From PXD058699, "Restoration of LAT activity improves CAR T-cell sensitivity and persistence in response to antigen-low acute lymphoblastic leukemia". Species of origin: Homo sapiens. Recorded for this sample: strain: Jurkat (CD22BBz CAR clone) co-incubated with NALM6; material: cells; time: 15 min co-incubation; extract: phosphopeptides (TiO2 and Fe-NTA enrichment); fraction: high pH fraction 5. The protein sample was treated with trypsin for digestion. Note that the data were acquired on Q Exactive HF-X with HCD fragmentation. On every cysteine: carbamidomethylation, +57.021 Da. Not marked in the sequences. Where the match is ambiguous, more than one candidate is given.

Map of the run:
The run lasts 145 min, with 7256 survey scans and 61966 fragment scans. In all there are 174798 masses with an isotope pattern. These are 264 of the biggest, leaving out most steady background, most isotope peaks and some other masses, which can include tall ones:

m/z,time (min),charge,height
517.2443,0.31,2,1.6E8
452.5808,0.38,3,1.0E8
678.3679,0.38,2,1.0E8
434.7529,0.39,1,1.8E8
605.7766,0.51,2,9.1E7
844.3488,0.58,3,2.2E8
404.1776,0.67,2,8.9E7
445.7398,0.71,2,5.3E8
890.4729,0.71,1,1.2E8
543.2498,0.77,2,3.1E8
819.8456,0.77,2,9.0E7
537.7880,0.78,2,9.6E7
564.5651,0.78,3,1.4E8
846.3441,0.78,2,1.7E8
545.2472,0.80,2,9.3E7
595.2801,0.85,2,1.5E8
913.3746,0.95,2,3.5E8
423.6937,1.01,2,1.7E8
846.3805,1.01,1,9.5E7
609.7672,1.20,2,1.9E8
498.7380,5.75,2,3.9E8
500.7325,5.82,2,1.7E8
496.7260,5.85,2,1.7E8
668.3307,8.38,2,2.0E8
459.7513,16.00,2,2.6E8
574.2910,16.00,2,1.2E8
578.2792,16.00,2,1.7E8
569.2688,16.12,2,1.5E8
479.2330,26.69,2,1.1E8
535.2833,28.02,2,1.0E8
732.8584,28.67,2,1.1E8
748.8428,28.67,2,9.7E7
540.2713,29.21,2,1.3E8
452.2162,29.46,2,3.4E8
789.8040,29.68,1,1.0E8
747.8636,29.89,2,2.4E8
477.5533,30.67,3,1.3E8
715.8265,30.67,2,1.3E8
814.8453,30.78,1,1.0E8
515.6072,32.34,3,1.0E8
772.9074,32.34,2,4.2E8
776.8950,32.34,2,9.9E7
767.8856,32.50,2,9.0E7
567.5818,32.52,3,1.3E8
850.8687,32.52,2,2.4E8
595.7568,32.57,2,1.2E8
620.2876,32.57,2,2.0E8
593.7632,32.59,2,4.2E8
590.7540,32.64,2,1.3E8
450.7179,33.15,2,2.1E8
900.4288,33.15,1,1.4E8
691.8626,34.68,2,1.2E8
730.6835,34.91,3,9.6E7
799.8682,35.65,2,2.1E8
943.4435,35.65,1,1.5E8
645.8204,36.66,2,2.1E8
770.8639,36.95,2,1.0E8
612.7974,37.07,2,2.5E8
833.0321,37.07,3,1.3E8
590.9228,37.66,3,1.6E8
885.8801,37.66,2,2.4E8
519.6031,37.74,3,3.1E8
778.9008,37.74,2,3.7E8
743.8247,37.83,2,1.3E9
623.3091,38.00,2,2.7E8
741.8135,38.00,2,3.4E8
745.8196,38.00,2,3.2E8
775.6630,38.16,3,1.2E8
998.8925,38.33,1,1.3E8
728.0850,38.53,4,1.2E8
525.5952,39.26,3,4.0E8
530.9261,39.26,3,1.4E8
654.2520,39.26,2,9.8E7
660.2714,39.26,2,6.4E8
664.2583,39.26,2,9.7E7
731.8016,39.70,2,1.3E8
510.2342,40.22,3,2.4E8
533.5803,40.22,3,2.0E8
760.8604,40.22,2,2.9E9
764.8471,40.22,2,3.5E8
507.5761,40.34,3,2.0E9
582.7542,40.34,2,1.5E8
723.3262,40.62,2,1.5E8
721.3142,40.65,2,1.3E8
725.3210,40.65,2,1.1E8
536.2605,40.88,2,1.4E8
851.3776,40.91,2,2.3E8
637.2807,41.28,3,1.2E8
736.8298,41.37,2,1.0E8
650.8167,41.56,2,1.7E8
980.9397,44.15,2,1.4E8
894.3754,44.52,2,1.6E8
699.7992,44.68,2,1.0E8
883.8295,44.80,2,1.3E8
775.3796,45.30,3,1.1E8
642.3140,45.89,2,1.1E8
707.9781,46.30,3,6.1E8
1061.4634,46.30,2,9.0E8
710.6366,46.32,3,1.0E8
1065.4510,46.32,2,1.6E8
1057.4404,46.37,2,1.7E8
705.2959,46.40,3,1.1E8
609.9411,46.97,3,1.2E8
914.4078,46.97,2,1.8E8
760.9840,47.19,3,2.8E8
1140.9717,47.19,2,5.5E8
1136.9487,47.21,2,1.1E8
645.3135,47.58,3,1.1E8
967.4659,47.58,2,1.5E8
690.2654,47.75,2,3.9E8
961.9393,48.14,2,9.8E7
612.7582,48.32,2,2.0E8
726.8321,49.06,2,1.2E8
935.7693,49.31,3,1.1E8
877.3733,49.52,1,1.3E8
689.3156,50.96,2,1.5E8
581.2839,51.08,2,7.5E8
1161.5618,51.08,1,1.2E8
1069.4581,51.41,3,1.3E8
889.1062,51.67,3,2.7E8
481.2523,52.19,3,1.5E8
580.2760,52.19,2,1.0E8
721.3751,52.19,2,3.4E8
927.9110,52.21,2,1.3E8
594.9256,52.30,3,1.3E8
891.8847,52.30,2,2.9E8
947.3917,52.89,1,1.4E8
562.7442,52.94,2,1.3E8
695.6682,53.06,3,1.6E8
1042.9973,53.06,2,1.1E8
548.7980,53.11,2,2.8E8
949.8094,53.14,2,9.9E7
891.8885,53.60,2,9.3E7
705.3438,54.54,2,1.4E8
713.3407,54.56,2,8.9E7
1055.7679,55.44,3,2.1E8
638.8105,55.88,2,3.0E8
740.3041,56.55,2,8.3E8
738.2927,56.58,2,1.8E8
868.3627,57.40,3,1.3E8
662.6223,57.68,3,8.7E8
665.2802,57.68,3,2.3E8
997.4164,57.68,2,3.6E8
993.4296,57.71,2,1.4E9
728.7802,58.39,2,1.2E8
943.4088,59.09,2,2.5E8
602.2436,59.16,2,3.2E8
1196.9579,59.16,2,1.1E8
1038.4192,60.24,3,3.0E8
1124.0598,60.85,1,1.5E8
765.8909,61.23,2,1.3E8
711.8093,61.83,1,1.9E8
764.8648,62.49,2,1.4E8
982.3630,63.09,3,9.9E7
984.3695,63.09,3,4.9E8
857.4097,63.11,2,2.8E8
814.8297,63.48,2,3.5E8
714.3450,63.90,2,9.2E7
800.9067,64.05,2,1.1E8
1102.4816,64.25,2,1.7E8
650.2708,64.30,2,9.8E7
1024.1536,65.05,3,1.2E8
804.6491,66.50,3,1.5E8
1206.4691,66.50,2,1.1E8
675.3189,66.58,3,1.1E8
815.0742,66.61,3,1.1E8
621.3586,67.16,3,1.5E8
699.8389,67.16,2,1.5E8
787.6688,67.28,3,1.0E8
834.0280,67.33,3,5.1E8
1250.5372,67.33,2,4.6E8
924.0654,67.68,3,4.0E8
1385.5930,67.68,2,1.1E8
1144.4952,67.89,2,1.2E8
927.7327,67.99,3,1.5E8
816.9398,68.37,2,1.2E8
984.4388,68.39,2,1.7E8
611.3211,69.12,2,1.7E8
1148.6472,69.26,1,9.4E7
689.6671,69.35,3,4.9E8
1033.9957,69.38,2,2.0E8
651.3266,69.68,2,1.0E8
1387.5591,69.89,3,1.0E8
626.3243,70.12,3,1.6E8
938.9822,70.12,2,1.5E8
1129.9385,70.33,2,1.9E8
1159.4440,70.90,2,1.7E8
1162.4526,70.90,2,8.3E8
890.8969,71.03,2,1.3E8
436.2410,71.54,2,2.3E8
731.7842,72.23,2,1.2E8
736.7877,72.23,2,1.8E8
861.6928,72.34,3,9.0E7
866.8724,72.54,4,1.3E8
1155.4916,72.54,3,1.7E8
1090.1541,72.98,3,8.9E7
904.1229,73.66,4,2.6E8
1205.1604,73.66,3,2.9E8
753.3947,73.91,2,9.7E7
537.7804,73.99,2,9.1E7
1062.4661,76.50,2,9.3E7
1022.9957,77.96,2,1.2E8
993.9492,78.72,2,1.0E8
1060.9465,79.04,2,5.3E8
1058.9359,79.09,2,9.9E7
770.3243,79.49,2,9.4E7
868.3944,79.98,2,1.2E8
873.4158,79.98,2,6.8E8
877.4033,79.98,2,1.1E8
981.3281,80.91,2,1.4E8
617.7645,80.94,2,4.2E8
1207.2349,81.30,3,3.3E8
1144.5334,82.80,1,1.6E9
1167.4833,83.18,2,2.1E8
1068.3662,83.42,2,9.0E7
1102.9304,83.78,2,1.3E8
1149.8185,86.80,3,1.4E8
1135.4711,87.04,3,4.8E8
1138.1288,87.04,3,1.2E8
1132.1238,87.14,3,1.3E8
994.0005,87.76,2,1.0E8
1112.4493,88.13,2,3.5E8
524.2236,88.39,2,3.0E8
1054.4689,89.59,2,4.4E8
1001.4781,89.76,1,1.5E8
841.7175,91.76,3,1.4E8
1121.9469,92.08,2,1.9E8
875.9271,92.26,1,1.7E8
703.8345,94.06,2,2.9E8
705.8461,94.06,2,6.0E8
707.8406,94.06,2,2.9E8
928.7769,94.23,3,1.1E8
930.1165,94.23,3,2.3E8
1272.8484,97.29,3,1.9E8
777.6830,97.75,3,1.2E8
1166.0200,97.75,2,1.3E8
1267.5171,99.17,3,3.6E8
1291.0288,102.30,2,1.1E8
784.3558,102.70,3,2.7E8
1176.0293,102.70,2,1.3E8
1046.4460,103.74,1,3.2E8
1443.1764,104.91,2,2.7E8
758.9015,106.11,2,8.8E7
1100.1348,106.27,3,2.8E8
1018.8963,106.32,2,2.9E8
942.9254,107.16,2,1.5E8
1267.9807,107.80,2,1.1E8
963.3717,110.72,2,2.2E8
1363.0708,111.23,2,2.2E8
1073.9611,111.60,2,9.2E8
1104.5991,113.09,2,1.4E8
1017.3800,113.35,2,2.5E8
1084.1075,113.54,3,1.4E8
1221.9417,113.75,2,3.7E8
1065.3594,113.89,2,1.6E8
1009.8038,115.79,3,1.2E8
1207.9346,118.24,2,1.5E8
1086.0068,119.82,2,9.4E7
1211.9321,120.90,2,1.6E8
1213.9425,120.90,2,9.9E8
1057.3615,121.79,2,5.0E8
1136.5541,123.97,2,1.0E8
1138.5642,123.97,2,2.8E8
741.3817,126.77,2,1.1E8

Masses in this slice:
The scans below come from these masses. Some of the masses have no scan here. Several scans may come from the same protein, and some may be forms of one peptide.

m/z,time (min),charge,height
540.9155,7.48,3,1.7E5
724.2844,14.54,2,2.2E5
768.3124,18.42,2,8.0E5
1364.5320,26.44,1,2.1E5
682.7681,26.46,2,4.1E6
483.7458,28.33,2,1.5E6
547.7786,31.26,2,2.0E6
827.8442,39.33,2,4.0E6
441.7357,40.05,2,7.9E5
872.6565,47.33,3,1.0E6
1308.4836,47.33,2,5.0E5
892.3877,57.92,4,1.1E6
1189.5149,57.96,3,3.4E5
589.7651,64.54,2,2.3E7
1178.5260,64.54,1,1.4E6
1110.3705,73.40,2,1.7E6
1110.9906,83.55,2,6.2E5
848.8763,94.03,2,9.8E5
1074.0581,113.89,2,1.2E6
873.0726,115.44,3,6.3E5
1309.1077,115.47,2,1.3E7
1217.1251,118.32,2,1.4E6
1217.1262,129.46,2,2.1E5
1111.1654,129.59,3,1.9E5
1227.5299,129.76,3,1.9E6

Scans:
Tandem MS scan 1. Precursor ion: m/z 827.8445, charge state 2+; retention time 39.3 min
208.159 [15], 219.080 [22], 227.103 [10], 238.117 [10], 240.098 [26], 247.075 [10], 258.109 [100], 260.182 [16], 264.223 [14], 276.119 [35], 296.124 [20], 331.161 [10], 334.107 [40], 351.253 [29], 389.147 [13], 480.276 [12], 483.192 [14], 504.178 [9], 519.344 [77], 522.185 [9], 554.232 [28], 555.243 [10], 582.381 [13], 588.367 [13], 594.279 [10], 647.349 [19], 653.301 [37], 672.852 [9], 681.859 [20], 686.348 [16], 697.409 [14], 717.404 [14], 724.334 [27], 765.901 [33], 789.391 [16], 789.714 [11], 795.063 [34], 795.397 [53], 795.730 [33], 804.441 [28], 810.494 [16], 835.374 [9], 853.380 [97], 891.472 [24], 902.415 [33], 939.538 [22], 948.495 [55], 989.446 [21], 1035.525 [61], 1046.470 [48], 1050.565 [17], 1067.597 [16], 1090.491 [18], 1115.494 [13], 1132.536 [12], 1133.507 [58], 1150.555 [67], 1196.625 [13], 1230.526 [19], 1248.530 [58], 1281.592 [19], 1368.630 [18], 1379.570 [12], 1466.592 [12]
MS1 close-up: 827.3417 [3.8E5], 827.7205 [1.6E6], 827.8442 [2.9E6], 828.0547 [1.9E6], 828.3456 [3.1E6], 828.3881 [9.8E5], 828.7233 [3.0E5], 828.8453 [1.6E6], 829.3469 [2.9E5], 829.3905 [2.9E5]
Peptide call: STSMDSGSSES[Phospho]PASLK[Label:2H(4)] - very high
Identified fragments: internal SM at 219.08, internal MD at 247.08, b3-H2O at 258.11, y2 at 264.22, b3 at 276.12, internal SMD at 334.11, y3 at 351.25, b4-H2O at 389.15, b5-H2O at 504.18, y5 at 519.34, b5 at 522.19, y6-H3PO4 at 588.37, y6 at 686.35, y7-H3PO4 at 717.40, y8-H3PO4 at 804.44, y9-H3PO4 at 891.47, y8 at 902.42, y10-H3PO4 at 948.50, y9 at 989.45, y11-H3PO4 at 1035.53, y10 at 1046.47, y11-H2O at 1115.49, y11 at 1133.51, y12-H3PO4 at 1150.56, y12-H2O at 1230.53, y12 at 1248.53, y13-H3PO4 at 1281.59, y14-H3PO4 at 1368.63, y13 at 1379.57, y14 at 1466.59

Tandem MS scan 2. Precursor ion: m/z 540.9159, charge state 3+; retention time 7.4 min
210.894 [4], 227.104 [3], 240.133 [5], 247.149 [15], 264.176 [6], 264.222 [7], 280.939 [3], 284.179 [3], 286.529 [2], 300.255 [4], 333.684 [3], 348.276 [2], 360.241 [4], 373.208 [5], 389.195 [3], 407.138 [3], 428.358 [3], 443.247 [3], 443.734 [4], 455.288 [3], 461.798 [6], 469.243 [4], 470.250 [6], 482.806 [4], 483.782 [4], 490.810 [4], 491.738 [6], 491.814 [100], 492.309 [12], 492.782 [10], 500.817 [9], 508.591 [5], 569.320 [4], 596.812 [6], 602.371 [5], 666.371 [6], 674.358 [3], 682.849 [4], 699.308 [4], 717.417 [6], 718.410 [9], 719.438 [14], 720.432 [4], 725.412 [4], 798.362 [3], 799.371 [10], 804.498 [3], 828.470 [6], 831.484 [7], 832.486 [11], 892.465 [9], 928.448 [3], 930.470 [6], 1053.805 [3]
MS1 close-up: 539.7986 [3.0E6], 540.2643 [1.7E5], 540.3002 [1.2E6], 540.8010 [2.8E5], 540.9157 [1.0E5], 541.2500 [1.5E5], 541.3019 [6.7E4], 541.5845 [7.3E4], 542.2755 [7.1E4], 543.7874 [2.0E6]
Peptide call: ADS[Phospho]DGAK[Label:2H(4)]PEPVAM[Oxidation]AR[Label:13C(6)] - low
Identified fragments: y6^2 at 333.68, y4 at 470.25, y5 at 569.32, y6-CH4SO at 602.37, y6 at 666.37, y8-CH4SO at 828.47, y8 at 892.47

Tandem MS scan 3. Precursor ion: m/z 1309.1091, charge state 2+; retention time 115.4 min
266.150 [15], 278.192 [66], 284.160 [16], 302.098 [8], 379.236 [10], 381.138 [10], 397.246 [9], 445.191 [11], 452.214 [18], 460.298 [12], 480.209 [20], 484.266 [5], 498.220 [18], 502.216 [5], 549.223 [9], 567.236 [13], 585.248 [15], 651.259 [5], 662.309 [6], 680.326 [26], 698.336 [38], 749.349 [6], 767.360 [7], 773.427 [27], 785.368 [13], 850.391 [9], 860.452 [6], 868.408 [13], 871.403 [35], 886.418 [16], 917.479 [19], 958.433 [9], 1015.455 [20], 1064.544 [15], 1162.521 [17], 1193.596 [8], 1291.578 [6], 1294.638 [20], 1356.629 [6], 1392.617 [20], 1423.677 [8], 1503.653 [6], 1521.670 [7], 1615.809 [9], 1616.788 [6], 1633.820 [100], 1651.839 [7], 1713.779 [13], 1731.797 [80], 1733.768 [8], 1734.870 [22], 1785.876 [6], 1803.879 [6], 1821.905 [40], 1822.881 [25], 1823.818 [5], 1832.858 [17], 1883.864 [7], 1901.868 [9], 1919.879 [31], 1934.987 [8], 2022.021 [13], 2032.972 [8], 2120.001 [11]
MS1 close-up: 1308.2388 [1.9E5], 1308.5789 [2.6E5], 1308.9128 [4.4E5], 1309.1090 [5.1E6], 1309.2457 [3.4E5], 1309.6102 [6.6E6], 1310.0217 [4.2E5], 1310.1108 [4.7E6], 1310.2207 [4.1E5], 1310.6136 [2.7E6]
Peptide call: EGDPVSLSTPLETEFGSPSELS[Phospho]PR[Label:13C(6)] - very high
Identified fragments: internal PVS-H2O at 266.15, y2 at 278.19, internal PVS at 284.16, b3 at 302.10, b4-H2O at 381.14, internal PVSL at 397.25, y3 at 445.19, y4-H3PO4 at 460.30, b5-H2O at 480.21, b5 at 498.22, b6-H2O at 567.24, b6 at 585.25, b7-H2O at 680.33, b7 at 698.34, b8-H2O at 767.36, y7-H3PO4 at 773.43, b8 at 785.37, y8-H3PO4 at 860.45, b9-H2O at 868.41, y7 at 871.40, b9 at 886.42, y9-H3PO4 at 917.48, y8 at 958.43, y9 at 1015.46, y10-H3PO4 at 1064.54, y10 at 1162.52, y11-H3PO4 at 1193.60, y11 at 1291.58, y12-H3PO4 at 1294.64, y12 at 1392.62, y13-H3PO4 at 1423.68, y13-H2O at 1503.65, y13 at 1521.67, y15-H3PO4 at 1633.82, y15-H2O at 1713.78, y15 at 1731.80, y16-H3PO4 at 1734.87, y17-H3PO4 at 1821.91, y16 at 1832.86, y17-H2O at 1901.87, y17 at 1919.88, y18-H3PO4 at 1934.99, y19-H3PO4 at 2022.02, y18 at 2032.97, y19 at 2120.00

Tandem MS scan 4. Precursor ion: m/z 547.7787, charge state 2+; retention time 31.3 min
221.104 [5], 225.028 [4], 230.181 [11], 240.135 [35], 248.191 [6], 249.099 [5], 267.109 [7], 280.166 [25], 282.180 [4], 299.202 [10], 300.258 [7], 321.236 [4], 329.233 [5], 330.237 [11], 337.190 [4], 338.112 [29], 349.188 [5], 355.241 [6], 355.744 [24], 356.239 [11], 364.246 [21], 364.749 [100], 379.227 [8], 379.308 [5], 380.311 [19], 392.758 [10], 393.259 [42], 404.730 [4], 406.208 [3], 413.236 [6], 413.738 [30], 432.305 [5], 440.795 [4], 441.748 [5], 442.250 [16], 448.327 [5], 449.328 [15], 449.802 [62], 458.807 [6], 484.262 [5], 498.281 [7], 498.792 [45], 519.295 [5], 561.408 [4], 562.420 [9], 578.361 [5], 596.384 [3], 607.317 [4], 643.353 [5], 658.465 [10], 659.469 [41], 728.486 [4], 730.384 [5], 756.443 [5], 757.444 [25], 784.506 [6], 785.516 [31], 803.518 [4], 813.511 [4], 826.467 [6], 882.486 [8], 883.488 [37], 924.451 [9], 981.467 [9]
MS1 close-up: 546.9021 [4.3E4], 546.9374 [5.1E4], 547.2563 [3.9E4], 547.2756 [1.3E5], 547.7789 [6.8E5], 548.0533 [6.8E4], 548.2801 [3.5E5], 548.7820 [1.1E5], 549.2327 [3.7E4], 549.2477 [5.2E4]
Peptide call: IGS[Phospho]PLS[Phospho]PK[Label:2H(4)]K[Label:2H(4)] - very high
Identified fragments: b3-H3PO4 at 240.14, y6-H3PO4^2 at 330.24, b4-H3PO4 at 337.19, b3 at 338.11, y6^2 at 379.23, y3 at 380.31, y7-H3PO4^2 at 413.74, y8-H3PO4^2 at 442.25, y4-H3PO4 at 449.33, prec-H3PO4^2 at 498.79, y5-H3PO4 at 562.42, internal PLS[Phospho]PK[Label:2H(4)] at 607.32, y6-H3PO4 at 659.47, y6 at 757.44, y7-H3PO4 at 826.47, y8-H3PO4 at 883.49, y7 at 924.45, y8 at 981.47

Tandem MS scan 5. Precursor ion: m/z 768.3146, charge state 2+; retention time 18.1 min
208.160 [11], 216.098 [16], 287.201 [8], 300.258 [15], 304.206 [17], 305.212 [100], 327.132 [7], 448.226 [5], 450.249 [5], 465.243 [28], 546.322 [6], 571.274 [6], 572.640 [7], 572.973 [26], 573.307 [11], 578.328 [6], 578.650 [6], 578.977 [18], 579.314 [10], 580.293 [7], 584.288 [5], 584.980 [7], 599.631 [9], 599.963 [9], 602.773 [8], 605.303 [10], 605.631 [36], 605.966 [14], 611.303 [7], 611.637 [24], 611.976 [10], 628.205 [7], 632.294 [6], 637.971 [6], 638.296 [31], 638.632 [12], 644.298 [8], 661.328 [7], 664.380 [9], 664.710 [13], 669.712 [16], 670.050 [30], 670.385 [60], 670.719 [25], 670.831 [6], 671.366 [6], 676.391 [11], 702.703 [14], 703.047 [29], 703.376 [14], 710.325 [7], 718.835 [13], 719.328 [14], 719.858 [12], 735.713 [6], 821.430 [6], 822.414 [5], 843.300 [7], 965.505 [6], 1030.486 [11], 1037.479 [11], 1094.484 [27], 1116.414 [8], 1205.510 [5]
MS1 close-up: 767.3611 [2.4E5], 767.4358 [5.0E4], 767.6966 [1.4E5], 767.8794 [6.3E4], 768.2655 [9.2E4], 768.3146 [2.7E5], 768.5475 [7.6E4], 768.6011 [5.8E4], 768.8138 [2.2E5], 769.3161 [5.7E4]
Peptide call: TNQGS[Phospho]M[Oxidation]ENLCPGK[Label:2H(4)] - very high
Identified fragments: y2 at 208.16, b2 at 216.10, y3-H2O at 287.20, y3 at 305.21, b3-NH3 at 327.13, y4 at 465.24, y5 at 578.33, prec-H3PO4^2 at 719.33, y9-H3PO4 at 1037.48, y10-H3PO4 at 1094.48

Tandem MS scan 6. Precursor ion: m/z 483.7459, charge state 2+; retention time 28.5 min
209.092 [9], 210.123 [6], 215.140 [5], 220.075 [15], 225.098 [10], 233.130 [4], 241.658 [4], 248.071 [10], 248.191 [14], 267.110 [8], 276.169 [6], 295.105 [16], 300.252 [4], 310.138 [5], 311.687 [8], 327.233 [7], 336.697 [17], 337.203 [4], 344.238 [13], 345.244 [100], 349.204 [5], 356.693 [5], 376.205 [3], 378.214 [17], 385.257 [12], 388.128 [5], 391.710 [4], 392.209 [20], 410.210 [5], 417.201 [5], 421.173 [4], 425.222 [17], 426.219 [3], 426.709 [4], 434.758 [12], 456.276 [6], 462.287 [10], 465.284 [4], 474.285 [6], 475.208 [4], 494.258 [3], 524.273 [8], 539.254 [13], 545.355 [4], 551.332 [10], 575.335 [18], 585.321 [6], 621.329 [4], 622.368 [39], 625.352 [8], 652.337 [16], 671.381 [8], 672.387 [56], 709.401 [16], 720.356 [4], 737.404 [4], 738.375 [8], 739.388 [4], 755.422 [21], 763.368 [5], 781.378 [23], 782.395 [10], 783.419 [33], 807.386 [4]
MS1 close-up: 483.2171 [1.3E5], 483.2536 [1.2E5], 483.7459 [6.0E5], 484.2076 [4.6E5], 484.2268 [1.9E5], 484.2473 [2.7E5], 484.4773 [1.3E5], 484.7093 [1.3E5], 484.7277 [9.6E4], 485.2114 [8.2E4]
Peptide call: IT[Phospho]PTEPPK[Label:2H(4)] - very high
Identified fragments: y2 at 248.19, a2 at 267.11, b2 at 295.11, y3-H2O at 327.23, y6^2 at 336.70, y3 at 345.24, y7-H3PO4^2 at 378.21, prec-H3PO4^2 at 434.76, y4-H2O at 456.28, y4 at 474.29, b5-H3PO4 at 524.27, y5 at 575.34, b6-H3PO4 at 621.33, y6 at 672.39, y7-H3PO4 at 755.42

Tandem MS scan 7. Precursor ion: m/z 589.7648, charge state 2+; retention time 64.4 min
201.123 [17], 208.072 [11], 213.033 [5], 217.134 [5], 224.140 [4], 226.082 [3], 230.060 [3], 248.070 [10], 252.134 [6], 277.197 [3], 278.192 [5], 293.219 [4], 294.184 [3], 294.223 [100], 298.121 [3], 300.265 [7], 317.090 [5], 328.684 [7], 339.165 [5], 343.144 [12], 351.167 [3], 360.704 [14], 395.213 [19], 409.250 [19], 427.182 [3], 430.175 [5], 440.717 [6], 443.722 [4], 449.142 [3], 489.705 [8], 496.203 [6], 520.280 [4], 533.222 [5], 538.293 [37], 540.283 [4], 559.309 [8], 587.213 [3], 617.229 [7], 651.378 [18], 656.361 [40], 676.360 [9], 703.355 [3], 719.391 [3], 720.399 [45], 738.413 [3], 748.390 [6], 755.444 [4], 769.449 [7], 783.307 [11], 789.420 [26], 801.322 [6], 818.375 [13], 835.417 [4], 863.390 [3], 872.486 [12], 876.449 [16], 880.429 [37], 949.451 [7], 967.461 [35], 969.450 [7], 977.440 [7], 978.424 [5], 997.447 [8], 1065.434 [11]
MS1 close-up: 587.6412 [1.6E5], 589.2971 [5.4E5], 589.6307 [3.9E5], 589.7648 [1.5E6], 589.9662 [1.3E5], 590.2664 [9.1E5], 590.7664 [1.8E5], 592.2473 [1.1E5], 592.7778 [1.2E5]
Peptide call: LSCS[Phospho]LEDLR[Label:13C(6)] - very high
Identified fragments: b2 at 201.12, internal SC-H2O at 230.06, internal SC at 248.07, y2-NH3 at 277.20, y2 at 294.22, b3-H2O at 343.14, y6-H3PO4^2 at 360.70, y3 at 409.25, b4-H3PO4 at 430.18, y7-H3PO4^2 at 440.72, y7^2 at 489.71, y4-H2O at 520.28, y8^2 at 533.22, y4 at 538.29, y5 at 651.38, y6-H3PO4 at 720.40, y6 at 818.38, y7-H3PO4 at 880.43, y8-H3PO4 at 967.46, y8 at 1065.43

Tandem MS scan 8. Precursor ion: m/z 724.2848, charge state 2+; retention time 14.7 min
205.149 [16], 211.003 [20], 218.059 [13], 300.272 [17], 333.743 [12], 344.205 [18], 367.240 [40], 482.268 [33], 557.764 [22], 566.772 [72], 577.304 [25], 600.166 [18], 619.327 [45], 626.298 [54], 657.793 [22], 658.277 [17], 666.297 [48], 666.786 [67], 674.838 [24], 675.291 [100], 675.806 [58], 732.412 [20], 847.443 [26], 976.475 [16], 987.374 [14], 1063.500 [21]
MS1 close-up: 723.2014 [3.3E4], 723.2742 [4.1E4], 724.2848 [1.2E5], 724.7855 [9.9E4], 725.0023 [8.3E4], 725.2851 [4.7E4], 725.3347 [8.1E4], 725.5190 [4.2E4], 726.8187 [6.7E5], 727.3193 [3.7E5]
Peptide call: CGS[Phospho]SEDLHDSVR[Label:13C(6)] - moderate / CGSS[Phospho]EDLHDSVR[Label:13C(6)] - very low
Positional isomers that this scan does not fully resolve.
Identified fragments (best match): b2 at 218.06, y3 at 367.24, y4 at 482.27, y10-H3PO4^2 at 566.77, y5 at 619.33, prec-H3PO4^2 at 675.29, y6 at 732.41, y7 at 847.44, y8 at 976.48, y9 at 1063.50

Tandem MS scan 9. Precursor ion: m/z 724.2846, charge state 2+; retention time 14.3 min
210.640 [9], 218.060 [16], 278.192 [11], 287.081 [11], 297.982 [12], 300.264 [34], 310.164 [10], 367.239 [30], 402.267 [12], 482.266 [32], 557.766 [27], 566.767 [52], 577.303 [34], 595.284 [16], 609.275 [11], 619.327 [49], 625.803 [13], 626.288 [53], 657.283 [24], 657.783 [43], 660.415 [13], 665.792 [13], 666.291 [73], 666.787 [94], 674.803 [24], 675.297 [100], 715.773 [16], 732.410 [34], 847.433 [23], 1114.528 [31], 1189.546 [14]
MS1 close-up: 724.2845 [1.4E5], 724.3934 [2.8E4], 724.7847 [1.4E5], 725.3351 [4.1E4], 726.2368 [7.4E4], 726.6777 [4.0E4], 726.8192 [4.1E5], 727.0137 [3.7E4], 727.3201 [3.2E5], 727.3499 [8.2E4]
Peptide call: CGS[Phospho]SEDLHDSVR[Label:13C(6)] - low / CGSS[Phospho]EDLHDSVR[Label:13C(6)] - low
Positional isomers that this scan does not fully resolve.
Identified fragments (best match): b2 at 218.06, b3-H3PO4 at 287.08, y3 at 367.24, y4 at 482.27, y10-H3PO4^2 at 566.77, y11-H3PO4^2 at 595.28, y5 at 619.33, prec-H3PO4^2 at 675.30, prec-NH3^2 at 715.77, y6 at 732.41, y7 at 847.43, y11-H3PO4 at 1189.55

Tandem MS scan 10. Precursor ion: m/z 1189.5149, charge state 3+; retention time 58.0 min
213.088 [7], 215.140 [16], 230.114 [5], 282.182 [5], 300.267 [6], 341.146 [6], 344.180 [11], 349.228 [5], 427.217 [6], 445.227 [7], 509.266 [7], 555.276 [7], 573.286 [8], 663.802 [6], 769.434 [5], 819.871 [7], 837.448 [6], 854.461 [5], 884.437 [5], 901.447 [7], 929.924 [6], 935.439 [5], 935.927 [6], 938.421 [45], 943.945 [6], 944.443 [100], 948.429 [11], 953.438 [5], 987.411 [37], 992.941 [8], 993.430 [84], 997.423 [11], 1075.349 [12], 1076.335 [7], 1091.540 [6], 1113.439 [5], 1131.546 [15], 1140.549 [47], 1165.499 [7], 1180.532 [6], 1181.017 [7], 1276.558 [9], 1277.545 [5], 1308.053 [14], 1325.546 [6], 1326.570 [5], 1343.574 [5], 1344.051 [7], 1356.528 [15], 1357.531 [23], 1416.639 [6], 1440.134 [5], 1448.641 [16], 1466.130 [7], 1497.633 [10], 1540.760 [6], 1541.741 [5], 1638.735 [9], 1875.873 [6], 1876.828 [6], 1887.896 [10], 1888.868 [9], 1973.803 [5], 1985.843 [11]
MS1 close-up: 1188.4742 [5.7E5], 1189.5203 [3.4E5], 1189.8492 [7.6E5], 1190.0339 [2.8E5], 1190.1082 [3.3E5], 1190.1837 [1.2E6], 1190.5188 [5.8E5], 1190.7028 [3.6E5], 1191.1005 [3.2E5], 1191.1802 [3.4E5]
Peptide call: TLETQPLAPDCCPSDQDPAPAHPS[Phospho]PHASPM[Oxidation]NK[Label:2H(4)] - high / TLETQPLAPDCCPSDQDPAPAHPSPHAS[Phospho]PM[Oxidation]NK[Label:2H(4)] - very low
Positional isomers that this scan does not fully resolve.
Identified fragments (best match): b2 at 215.14, internal PLA at 282.18, internal QDP at 341.15, b3 at 344.18, b4-H2O at 427.22, b4 at 445.23, y4 at 509.27, b5-H2O at 555.28, b5 at 573.29, y15^2 at 819.87, y8-CH4SO at 837.45, b8 at 854.46, y8 at 901.45, y10 at 1165.50, y24-H3PO4^2 at 1308.05, y25-H3PO4^2 at 1343.57, y27-H3PO4^2 at 1448.64, y27^2 at 1497.63, y15-H3PO4 at 1540.76, y15 at 1638.74

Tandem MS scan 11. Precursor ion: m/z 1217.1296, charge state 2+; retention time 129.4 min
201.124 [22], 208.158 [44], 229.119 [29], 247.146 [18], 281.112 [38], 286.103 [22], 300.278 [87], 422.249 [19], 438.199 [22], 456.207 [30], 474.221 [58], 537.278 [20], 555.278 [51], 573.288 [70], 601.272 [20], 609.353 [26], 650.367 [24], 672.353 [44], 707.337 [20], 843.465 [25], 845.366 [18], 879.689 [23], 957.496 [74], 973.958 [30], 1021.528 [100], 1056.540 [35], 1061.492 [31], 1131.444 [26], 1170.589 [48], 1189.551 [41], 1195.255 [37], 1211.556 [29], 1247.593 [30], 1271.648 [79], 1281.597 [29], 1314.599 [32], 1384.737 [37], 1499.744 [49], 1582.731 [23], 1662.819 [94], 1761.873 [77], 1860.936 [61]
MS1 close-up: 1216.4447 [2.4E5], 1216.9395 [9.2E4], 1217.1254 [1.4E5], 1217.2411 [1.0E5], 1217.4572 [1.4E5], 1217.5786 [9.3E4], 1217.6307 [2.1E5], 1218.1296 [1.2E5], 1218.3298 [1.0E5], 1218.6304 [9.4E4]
Peptide call: DSTVAVVVYDITNVNSFQQTTK[Label:2H(4)] - very high
Identified fragments: internal TV at 201.12, internal DI at 229.12, b3-H2O at 286.10, b5-H2O at 456.21, b5 at 474.22, b6-H2O at 555.28, b6 at 573.29, y5 at 609.35, b7 at 672.35, y7 at 843.47, y8 at 957.50, y10 at 1170.59, y11 at 1271.65, y12 at 1384.74, y13 at 1499.74, y14 at 1662.82, y15 at 1761.87, y16 at 1860.94

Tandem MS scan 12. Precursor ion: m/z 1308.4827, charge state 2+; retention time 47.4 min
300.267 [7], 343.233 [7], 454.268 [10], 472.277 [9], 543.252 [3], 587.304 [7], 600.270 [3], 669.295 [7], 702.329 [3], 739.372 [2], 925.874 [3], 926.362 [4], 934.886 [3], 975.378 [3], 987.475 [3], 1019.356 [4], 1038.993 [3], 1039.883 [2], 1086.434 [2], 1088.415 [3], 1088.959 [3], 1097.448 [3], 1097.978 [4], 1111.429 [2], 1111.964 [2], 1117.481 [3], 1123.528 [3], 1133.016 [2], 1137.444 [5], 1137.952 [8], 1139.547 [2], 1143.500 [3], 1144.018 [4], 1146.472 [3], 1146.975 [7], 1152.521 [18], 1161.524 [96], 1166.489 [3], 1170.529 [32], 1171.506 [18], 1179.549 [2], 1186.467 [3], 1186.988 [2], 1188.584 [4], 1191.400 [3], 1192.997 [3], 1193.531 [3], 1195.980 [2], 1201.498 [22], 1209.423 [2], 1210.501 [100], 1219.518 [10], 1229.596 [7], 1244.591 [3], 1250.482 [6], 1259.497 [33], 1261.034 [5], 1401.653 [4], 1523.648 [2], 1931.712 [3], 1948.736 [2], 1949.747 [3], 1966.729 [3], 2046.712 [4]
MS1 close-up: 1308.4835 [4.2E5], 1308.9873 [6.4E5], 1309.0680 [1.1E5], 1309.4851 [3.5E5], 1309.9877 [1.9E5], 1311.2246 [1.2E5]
Peptide call: GEAERGS[Phospho]GGS[Phospho]S[Phospho]GDELREDDEPVK - high
Identified fragments: y3 at 343.23, y4-H2O at 454.27, y4 at 472.28, b5 at 543.25, y5 at 587.30, b6 at 600.27, b7-H3PO4 at 669.30, y6 at 702.33, y8 at 987.48, y10 at 1229.60, prec-H3PO4^2 at 1259.50, y12 at 1401.65, b19-H3PO4 at 2046.71

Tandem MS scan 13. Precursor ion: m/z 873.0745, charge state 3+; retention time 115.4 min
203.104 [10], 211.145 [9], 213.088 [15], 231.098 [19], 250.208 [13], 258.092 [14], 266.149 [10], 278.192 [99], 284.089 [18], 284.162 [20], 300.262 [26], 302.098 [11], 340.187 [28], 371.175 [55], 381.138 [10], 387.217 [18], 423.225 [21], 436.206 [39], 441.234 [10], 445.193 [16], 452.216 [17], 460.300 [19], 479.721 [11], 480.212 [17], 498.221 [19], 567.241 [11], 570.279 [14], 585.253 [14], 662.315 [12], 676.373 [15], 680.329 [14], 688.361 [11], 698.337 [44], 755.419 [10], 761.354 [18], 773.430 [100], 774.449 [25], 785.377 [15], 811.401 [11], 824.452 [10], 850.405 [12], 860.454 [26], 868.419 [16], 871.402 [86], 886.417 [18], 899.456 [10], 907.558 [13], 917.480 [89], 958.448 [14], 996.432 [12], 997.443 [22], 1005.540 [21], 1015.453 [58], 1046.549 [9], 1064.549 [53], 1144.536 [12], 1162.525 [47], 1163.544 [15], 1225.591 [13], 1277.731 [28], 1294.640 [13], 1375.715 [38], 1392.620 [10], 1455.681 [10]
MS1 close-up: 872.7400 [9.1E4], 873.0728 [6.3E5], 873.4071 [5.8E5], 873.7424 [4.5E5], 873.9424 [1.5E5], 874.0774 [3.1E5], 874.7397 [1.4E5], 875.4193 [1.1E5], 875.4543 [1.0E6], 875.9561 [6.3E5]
The same neutral mass as scan 3, in a different charge state and at about the same time. Recurring here: that scan's b9, y2, y3, y7, y8, y9, y10 and y12.
Peptide call: EGDPVSLSTPLETEFGSPSELS[Phospho]PR[Label:13C(6)] - very high
Identified fragments: internal ET-CO at 203.10, internal PL at 211.15, internal DP at 213.09, internal ET at 231.10, internal PVS-H2O at 266.15, y2 at 278.19, b3-H2O at 284.09, internal PVS at 284.16, b3 at 302.10, internal PLE at 340.19, b4-H2O at 381.14, y7-H3PO4^2 at 387.22, y7^2 at 436.21, internal TPLE at 441.23, y3 at 445.19, y4-H3PO4 at 460.30, y8^2 at 479.72, b5-H2O at 480.21, b5 at 498.22, b6-H2O at 567.24, internal PLETE at 570.28, b6 at 585.25, y6-H3PO4 at 676.37, b7-H2O at 680.33, b7 at 698.34, y7-H3PO4 at 773.43, b8 at 785.38, y8-H3PO4 at 860.45, y7 at 871.40, b9 at 886.42, y9-H3PO4 at 917.48, y8 at 958.45, y9-H2O at 997.44, y9 at 1015.45, y10-H3PO4 at 1064.55, y10 at 1162.53, b12 at 1225.59, y12-H3PO4 at 1294.64, y12 at 1392.62, b14 at 1455.68

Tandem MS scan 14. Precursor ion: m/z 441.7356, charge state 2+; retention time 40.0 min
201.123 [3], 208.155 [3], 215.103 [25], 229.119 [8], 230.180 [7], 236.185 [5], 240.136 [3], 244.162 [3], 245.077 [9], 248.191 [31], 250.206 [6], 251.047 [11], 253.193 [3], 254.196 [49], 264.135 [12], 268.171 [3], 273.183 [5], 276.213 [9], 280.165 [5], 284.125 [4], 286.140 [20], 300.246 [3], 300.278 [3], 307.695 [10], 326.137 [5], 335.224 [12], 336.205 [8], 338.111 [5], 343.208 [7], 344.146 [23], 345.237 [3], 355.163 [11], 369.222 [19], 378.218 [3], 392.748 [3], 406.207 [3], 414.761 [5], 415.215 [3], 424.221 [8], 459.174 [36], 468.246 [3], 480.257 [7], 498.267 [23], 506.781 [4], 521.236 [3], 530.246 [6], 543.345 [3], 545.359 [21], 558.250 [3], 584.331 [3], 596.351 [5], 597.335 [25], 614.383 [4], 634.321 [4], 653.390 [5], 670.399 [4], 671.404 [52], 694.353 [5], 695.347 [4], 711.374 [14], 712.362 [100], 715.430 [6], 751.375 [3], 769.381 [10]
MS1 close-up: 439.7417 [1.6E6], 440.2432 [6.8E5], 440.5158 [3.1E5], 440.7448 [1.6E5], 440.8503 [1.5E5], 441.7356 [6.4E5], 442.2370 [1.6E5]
Relative to scan 4, the neutral mass is about 212.09 Da lighter. The peaks in common include scan 4's b3. Moved by the same mass, divided by the ion's charge: that scan's y6 to 545.36 (y5 here), y6^2 to 273.18 (y5^2 here), y7 to 712.36 (y6 here), y8 to 769.38 (y7 here).
Peptide call: IGS[Phospho]PLSPK[Label:2H(4)] - very high
Identified fragments: y2-H2O at 230.18, b3-H3PO4 at 240.14, y2 at 248.19, y5^2 at 273.18, y6-H3PO4^2 at 307.70, y3 at 335.22, y7-H3PO4^2 at 336.21, b3 at 338.11, prec-H3PO4^2 at 392.75, b5-H2O at 530.25, y5 at 545.36, y6-H3PO4 at 614.38, y7-H3PO4 at 671.40, y6-H2O at 694.35, y6 at 712.36, y7-H2O at 751.38, y7 at 769.38

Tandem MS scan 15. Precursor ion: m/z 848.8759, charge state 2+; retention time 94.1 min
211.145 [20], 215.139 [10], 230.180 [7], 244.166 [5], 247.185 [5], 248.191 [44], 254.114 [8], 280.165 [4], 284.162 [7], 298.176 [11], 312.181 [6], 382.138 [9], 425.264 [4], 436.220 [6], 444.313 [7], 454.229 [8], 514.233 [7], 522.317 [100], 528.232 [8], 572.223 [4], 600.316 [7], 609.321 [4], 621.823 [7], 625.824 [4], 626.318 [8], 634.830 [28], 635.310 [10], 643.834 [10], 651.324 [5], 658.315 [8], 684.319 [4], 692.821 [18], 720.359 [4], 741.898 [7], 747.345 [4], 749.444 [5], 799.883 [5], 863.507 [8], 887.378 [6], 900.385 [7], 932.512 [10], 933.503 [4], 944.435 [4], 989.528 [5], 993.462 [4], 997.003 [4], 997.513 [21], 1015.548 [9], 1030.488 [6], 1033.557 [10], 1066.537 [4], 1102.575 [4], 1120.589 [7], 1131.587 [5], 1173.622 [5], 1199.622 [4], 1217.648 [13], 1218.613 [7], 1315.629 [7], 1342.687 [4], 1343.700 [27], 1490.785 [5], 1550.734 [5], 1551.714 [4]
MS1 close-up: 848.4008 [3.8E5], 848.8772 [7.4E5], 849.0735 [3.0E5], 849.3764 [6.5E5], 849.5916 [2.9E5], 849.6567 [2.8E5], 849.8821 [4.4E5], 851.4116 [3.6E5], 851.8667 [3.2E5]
Peptide call: TIS[Phospho]PSTS[Phospho]NNIPLMR[Label:13C(6)] - very high
Identified fragments: b2 at 215.14, b3-H3PO4 at 284.16, y2 at 312.18, b3 at 382.14, y3 at 425.26, y4 at 522.32, y11-H3PO4^2 at 609.32, y11^2 at 658.32, y12-H3PO4^2 at 692.82, y6 at 749.44, prec-H3PO4^2 at 799.88, y8-H3PO4 at 932.51, y8 at 1030.49, y9-H3PO4 at 1033.56, y10-H3PO4 at 1120.59, y11-H3PO4 at 1217.65, y11 at 1315.63

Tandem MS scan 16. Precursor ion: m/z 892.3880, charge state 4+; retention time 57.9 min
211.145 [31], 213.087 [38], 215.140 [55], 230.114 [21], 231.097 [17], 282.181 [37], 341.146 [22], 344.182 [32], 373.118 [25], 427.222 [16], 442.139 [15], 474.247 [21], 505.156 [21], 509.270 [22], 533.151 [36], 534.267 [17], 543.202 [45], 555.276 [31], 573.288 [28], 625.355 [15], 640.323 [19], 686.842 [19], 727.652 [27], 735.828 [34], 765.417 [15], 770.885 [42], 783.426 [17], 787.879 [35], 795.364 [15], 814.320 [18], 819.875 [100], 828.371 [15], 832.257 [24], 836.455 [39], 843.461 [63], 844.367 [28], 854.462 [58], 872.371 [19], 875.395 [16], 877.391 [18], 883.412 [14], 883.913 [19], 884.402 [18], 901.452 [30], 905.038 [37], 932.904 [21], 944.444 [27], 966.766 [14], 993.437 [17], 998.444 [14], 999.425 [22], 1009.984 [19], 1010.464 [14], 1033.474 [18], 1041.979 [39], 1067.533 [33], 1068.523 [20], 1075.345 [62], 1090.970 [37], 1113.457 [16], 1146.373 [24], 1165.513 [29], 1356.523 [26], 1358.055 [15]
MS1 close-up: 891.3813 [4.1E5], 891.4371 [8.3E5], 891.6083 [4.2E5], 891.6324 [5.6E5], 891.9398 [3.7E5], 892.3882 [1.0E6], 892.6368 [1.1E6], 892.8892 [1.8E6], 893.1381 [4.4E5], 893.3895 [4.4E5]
The same neutral mass as scan 10, in a different charge state and at about the same time. Recurring here: scan 10's b2, b3, b5, b8, y4, y8, y10 and y15^2.
Peptide call: TLETQPLAPDCCPSDQDPAPAHPS[Phospho]PHASPM[Oxidation]NK[Label:2H(4)] - high
Identified fragments: internal PL at 211.15, internal PD at 213.09, b2 at 215.14, internal TQ at 230.11, internal ET at 231.10, internal PLA at 282.18, internal QDP at 341.15, b3 at 344.18, internal PDC at 373.12, b4-H2O at 427.22, internal PAPAH at 474.25, internal CCPS at 505.16, y4 at 509.27, internal PDCC at 533.15, y10-H3PO4^2 at 534.27, internal PSDQD at 543.20, b5-H2O at 555.28, b5 at 573.29, y13-H3PO4^2 at 686.84, y20^3 at 727.65, y13^2 at 735.83, b7-H2O at 765.42, y15-H3PO4^2 at 770.89, b7 at 783.43, y15-CH4SO^2 at 787.88, y15^2 at 819.88, b8-H2O at 836.46, b8 at 854.46, y16^2 at 877.39, y8 at 901.45, y24^3 at 905.04, y17-NH3^2 at 932.90, y20-H3PO4^2 at 1041.98, y10-H3PO4 at 1067.53, y20^2 at 1090.97, y10 at 1165.51

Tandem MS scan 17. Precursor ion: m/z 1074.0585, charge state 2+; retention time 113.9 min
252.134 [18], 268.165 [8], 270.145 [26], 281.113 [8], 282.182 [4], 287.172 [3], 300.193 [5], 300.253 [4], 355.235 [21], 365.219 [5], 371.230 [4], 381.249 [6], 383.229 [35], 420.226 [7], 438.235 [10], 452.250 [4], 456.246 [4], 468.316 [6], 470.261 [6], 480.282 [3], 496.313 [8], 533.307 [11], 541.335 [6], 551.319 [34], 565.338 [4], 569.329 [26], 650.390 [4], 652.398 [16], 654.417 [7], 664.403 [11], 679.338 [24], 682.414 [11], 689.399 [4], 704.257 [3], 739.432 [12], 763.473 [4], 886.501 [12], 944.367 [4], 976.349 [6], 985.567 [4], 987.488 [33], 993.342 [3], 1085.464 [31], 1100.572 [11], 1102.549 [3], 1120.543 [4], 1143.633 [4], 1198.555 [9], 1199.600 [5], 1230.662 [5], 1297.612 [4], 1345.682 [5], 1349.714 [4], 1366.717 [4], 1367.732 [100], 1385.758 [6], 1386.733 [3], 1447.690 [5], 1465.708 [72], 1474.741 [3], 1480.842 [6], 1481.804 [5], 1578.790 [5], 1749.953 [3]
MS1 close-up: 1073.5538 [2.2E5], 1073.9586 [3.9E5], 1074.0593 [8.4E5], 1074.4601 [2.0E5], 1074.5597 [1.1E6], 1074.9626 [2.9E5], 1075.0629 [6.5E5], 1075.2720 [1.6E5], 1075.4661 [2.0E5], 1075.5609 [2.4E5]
Peptide call: SVLPTAIPAVLPAAS[Phospho]PCSSPK[Label:2H(4)] - high
Identified fragments: internal PTA-H2O at 252.13, internal PAV at 268.17, internal PTA at 270.15, b3-H2O at 282.18, b3 at 300.19, internal IPAV at 381.25, internal LPTA at 383.23, b5-H2O at 480.28, a6 at 541.34, b6-H2O at 551.32, b6 at 569.33, a7 at 654.42, b7-H2O at 664.40, y6 at 679.34, b7 at 682.41, y10-H3PO4 at 987.49, y10 at 1085.46, y11-H3PO4 at 1100.57, y11 at 1198.56, y12 at 1297.61, y14-H3PO4 at 1367.73, y14-H2O at 1447.69, y14 at 1465.71, y15 at 1578.79, y18-H3PO4 at 1749.95

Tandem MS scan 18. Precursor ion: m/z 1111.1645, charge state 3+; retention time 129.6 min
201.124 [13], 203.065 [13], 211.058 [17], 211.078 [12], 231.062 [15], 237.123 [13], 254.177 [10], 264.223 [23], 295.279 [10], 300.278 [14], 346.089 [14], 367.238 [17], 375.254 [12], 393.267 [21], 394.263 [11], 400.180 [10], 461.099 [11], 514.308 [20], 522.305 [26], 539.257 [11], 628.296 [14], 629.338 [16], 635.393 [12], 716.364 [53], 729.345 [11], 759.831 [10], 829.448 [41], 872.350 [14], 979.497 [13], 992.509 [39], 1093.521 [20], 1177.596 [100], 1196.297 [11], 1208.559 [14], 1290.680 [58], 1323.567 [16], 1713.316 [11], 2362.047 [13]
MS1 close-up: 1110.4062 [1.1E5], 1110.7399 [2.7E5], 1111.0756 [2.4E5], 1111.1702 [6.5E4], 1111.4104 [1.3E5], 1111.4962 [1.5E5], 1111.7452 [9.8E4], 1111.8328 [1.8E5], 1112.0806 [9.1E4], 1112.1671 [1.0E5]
Peptide call: TDVS[Phospho]TAATLAGSSNQFGS[Phospho]SVLGQYISDFSVR[Label:13C(6)] - very low / TDVS[Phospho]TAATLAGSSNQFGSS[Phospho]VLGQYISDFSVR[Label:13C(6)] - very low / TDVS[Phospho]TAATLAGS[Phospho]SNQFGSSVLGQYISDFSVR[Label:13C(6)] - very low / TDVS[Phospho]TAATLAGSS[Phospho]NQFGSSVLGQYISDFSVR[Label:13C(6)] - very low
Positional isomers that this scan does not fully resolve.
Identified fragments (best match): internal IS at 201.12, internal SD at 203.07, y3 at 367.24, y4 at 514.31, b7-H3PO4 at 628.30, y5 at 629.34, y6 at 716.36, b8-H3PO4 at 729.35, y7 at 829.45, y8 at 992.51, y10 at 1177.60, y11 at 1290.68

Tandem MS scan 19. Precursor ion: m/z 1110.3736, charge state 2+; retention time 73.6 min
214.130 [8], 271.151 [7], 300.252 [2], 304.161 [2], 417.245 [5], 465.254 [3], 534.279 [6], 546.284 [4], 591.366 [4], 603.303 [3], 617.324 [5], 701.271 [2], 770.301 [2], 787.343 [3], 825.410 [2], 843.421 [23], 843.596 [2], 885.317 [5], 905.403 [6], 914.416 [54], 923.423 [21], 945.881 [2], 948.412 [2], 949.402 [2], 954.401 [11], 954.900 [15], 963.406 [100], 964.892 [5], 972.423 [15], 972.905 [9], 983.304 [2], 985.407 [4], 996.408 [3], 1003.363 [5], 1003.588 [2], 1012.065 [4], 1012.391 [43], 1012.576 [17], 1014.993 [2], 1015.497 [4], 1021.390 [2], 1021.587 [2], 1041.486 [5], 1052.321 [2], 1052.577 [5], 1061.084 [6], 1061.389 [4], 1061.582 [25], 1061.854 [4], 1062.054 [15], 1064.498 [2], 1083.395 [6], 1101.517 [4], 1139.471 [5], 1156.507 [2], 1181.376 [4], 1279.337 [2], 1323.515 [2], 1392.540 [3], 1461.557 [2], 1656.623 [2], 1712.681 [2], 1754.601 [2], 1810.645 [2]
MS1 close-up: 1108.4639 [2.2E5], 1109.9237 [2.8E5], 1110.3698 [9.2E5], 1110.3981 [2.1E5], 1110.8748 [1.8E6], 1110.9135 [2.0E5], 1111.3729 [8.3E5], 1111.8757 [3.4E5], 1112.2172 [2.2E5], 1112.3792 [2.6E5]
Peptide call: GRGPPS[Phospho]S[Phospho]S[Phospho]DS[Phospho]EPEAELER - very high
Identified fragments: b2 at 214.13, b3 at 271.15, y2 at 304.16, y3 at 417.25, b5 at 465.25, b6-H3PO4 at 534.28, y4 at 546.28, y5 at 617.32, b7-H3PO4 at 701.27, y7-H2O at 825.41, y7 at 843.42, b9-H3PO4 at 983.30, y9-H3PO4 at 1041.49, prec-H3PO4^2 at 1061.39, y9 at 1139.47, y10-H3PO4 at 1156.51, b11-H3PO4 at 1279.34, y11-H3PO4 at 1323.52

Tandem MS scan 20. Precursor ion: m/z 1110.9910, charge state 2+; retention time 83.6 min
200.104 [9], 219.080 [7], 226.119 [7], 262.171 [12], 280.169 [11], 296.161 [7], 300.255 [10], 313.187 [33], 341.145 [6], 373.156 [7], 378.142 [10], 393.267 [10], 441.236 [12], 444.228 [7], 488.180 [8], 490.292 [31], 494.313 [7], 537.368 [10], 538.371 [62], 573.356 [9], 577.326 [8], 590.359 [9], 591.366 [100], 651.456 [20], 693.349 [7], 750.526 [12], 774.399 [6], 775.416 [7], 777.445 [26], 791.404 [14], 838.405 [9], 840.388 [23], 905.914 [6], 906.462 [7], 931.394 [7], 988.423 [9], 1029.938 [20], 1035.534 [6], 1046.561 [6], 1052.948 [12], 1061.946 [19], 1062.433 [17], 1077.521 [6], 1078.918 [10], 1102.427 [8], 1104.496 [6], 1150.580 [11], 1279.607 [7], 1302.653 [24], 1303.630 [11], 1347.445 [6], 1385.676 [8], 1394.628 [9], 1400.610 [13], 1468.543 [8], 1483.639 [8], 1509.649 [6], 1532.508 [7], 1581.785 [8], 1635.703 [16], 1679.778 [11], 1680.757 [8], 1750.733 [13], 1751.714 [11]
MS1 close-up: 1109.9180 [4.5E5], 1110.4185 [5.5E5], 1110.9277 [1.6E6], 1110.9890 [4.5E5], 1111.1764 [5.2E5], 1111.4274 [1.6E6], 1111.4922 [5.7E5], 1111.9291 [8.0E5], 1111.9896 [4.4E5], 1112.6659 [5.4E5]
Peptide call: QALMPVT[Phospho]PQAS[Phospho]VCTSPGQGK[Label:2H(4)] - high
Identified fragments: b2 at 200.10, b3-NH3 at 296.16, b3 at 313.19, internal PVT[Phospho] at 378.14, b4 at 444.23, y5 at 490.29, y6 at 577.33, y8 at 838.41, y16-H3PO4^2 at 840.39, y17-H3PO4^2 at 905.91, y11-H3PO4 at 1077.52, y13-H3PO4 at 1302.65, y13 at 1400.61, y16-H3PO4 at 1679.78

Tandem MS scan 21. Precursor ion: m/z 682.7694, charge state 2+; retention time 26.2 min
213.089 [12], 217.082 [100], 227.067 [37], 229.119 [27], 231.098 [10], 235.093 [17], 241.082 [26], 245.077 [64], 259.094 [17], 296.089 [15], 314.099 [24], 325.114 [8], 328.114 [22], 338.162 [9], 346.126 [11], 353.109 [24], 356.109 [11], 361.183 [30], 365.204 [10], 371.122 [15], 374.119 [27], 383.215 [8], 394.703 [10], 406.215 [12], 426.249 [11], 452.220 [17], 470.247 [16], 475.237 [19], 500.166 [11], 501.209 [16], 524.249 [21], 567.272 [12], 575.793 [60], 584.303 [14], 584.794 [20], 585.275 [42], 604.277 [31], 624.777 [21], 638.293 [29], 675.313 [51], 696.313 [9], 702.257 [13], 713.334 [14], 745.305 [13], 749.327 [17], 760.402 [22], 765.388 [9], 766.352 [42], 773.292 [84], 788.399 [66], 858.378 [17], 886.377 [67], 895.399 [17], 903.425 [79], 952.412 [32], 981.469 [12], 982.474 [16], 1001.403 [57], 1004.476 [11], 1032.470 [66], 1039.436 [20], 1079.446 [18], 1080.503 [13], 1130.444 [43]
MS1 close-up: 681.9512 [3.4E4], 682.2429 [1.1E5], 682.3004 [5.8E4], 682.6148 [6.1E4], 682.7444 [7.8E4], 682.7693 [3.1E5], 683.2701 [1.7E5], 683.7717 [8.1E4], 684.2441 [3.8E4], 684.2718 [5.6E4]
Peptide call: AR[Label:13C(6)]GDS[Phospho]EALDEES - very high
Identified fragments: y2-H2O at 217.08, internal DE-H2O at 227.07, internal LD at 229.12, internal EE-CO at 231.10, y2 at 235.09, internal EE-H2O at 241.08, internal DE at 245.08, internal EE at 259.09, b7-H3PO4^2 at 338.16, y3-H2O at 346.13, internal DEE-H2O at 356.11, internal DEE at 374.12, b8-H3PO4^2 at 394.70, b4 at 406.22, b9-H3PO4^2 at 452.22, b5-H3PO4 at 475.24, b9^2 at 501.21, b6-H3PO4 at 604.28, b7-H3PO4 at 675.31, b6 at 702.26, b7 at 773.29, b8-H3PO4 at 788.40, a8 at 858.38, b8 at 886.38, b9-H3PO4 at 903.43, b9 at 1001.40, b10-H3PO4 at 1032.47, b10 at 1130.44

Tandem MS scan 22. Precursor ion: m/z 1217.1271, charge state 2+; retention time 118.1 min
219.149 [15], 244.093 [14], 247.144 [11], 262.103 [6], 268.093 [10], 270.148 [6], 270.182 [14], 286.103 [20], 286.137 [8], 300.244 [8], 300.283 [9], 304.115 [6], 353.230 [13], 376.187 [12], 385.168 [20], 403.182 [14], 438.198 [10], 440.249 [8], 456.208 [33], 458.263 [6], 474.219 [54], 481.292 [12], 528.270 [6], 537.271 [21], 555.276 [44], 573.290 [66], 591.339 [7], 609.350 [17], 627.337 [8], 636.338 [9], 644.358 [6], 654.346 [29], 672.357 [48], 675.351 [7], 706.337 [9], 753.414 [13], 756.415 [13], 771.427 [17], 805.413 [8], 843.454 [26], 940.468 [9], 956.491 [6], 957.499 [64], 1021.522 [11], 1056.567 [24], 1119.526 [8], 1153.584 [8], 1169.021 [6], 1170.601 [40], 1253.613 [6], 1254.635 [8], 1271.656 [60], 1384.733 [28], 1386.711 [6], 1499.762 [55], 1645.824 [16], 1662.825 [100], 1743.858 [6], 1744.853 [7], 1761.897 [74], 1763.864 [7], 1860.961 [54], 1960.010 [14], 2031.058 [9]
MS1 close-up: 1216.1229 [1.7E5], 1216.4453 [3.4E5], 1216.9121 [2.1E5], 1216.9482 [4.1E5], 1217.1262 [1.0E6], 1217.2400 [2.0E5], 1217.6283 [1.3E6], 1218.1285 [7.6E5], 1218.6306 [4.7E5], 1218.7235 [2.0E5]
Same precursor as scan 11, but 11 min earlier. The peaks in common include scan 11's y8, y10, y11, y12, y13, y14, y15 and y16.
Peptide call: DSTVAVVVYDITNVNSFQQTTK[Label:2H(4)] - very high
Identified fragments: internal VAV at 270.18, b3-H2O at 286.10, b3 at 304.12, y3 at 353.23, b4-H2O at 385.17, b4 at 403.18, b5-H2O at 456.21, b5 at 474.22, y4 at 481.29, b6-H2O at 555.28, b6 at 573.29, y5-H2O at 591.34, y5 at 609.35, y11^2 at 636.34, a7 at 644.36, b7-H2O at 654.35, b7 at 672.36, b8-H2O at 753.41, y6 at 756.42, b8 at 771.43, y7 at 843.45, y8-NH3 at 940.47, y8 at 957.50, y9 at 1056.57, y10-NH3 at 1153.58, y10 at 1170.60, y11-NH3 at 1254.64, y11 at 1271.66, y12 at 1384.73, y13 at 1499.76, y14-NH3 at 1645.82, y14 at 1662.83, y15-NH3 at 1744.85, y15 at 1761.90, y16 at 1860.96, y17 at 1960.01, y18 at 2031.06

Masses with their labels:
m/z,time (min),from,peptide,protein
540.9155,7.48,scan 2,ADS[Phospho]DGAK[Label:2H(4)]PEPVAM[Oxidation]AR[Label:13C(6)] (uncertain),"HDGFL2, if the peptide is right"
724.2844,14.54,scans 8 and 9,CGS[Phospho]SEDLHDSVR[Label:13C(6)] (site uncertain),HDGFL2
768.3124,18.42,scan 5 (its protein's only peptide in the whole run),TNQGS[Phospho]M[Oxidation]ENLCPGK[Label:2H(4)],PPIP5K1 (rests on one peptide)
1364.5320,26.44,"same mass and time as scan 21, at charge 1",AR[Label:13C(6)]GDS[Phospho]EALDEES,HDGFL2
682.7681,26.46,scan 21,AR[Label:13C(6)]GDS[Phospho]EALDEES,HDGFL2
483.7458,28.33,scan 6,IT[Phospho]PTEPPK[Label:2H(4)],ITSN1
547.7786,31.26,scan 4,IGS[Phospho]PLS[Phospho]PK[Label:2H(4)]K[Label:2H(4)],LARP1B
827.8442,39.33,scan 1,STSMDSGSSES[Phospho]PASLK[Label:2H(4)],ITSN1
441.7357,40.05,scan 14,IGS[Phospho]PLSPK[Label:2H(4)],LARP1B
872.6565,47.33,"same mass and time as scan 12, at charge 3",GEAERGS[Phospho]GGS[Phospho]S[Phospho]GDELREDDEPVK,HDGFL2
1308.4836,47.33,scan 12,GEAERGS[Phospho]GGS[Phospho]S[Phospho]GDELREDDEPVK,HDGFL2
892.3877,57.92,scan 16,TLETQPLAPDCCPSDQDPAPAHPS[Phospho]PHASPM[Oxidation]NK[Label:2H(4)],WRAP53
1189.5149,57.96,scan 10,TLETQPLAPDCCPSDQDPAPAHPS[Phospho]PHASPM[Oxidation]NK[Label:2H(4)] (site uncertain),WRAP53
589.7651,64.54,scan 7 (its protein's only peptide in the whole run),LSCS[Phospho]LEDLR[Label:13C(6)],PPFIBP2 (rests on one peptide)
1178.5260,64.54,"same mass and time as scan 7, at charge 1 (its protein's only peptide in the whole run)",LSCS[Phospho]LEDLR[Label:13C(6)],PPFIBP2 (rests on one peptide)
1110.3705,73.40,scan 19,GRGPPS[Phospho]S[Phospho]S[Phospho]DS[Phospho]EPEAELER,HDGFL2
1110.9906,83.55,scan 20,QALMPVT[Phospho]PQAS[Phospho]VCTSPGQGK[Label:2H(4)],PRKD3
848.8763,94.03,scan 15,TIS[Phospho]PSTS[Phospho]NNIPLMR[Label:13C(6)],PRKD3 (or a close relative)
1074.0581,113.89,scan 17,SVLPTAIPAVLPAAS[Phospho]PCSSPK[Label:2H(4)],PRKD3
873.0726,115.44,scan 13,EGDPVSLSTPLETEFGSPSELS[Phospho]PR[Label:13C(6)],WRAP53
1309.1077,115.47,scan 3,EGDPVSLSTPLETEFGSPSELS[Phospho]PR[Label:13C(6)],WRAP53
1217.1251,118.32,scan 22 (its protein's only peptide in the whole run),DSTVAVVVYDITNVNSFQQTTK[Label:2H(4)],RAB6A (rests on one peptide)
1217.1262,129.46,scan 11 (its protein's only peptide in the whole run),DSTVAVVVYDITNVNSFQQTTK[Label:2H(4)],RAB6A (rests on one peptide)
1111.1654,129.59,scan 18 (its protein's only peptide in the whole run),TDVS[Phospho]TAATLAGSSNQFGS[Phospho]SVLGQYISDFSVR[Label:13C(6)] (only a guess),"CNNM4, if the peptide is right (rests on one peptide)"
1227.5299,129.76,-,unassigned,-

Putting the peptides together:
- Scans 1 and 6: 2 peptides of Intersectin-1 (ITSN1, Q15811). These scans cover residues 976-991 and 1143-1150 of its 1721 residues.
- Scans 3, 10, 13 and 16: 2 peptides of Telomerase Cajal body protein 1 (WRAP53, Q9BUR4). These scans cover residues 3-34 and 69-92 of its 548 residues.
- Scans 4 and 14: 2 peptides of La-related protein 1B (LARP1B, Q659C4). These scans cover residues 338-346 of its 914 residues.
- Scans 8, 9, 12, 19 and 21: 4 peptides of Hepatoma-derived growth factor-related protein 2 (HDGFL2, Q7Z4V5). These scans cover residues 360-382, 390-407, 631-642 and 660-671 of its 671 residues. Scan 2 may belong here too.
- Scans 15, 17 and 20: 3 peptides of Serine/threonine-protein kinase D3 (PRKD3, O94806). These scans cover residues 13-33, 389-402 and 529-548 of its 890 residues. 1 of the peptides could also come from a close relative.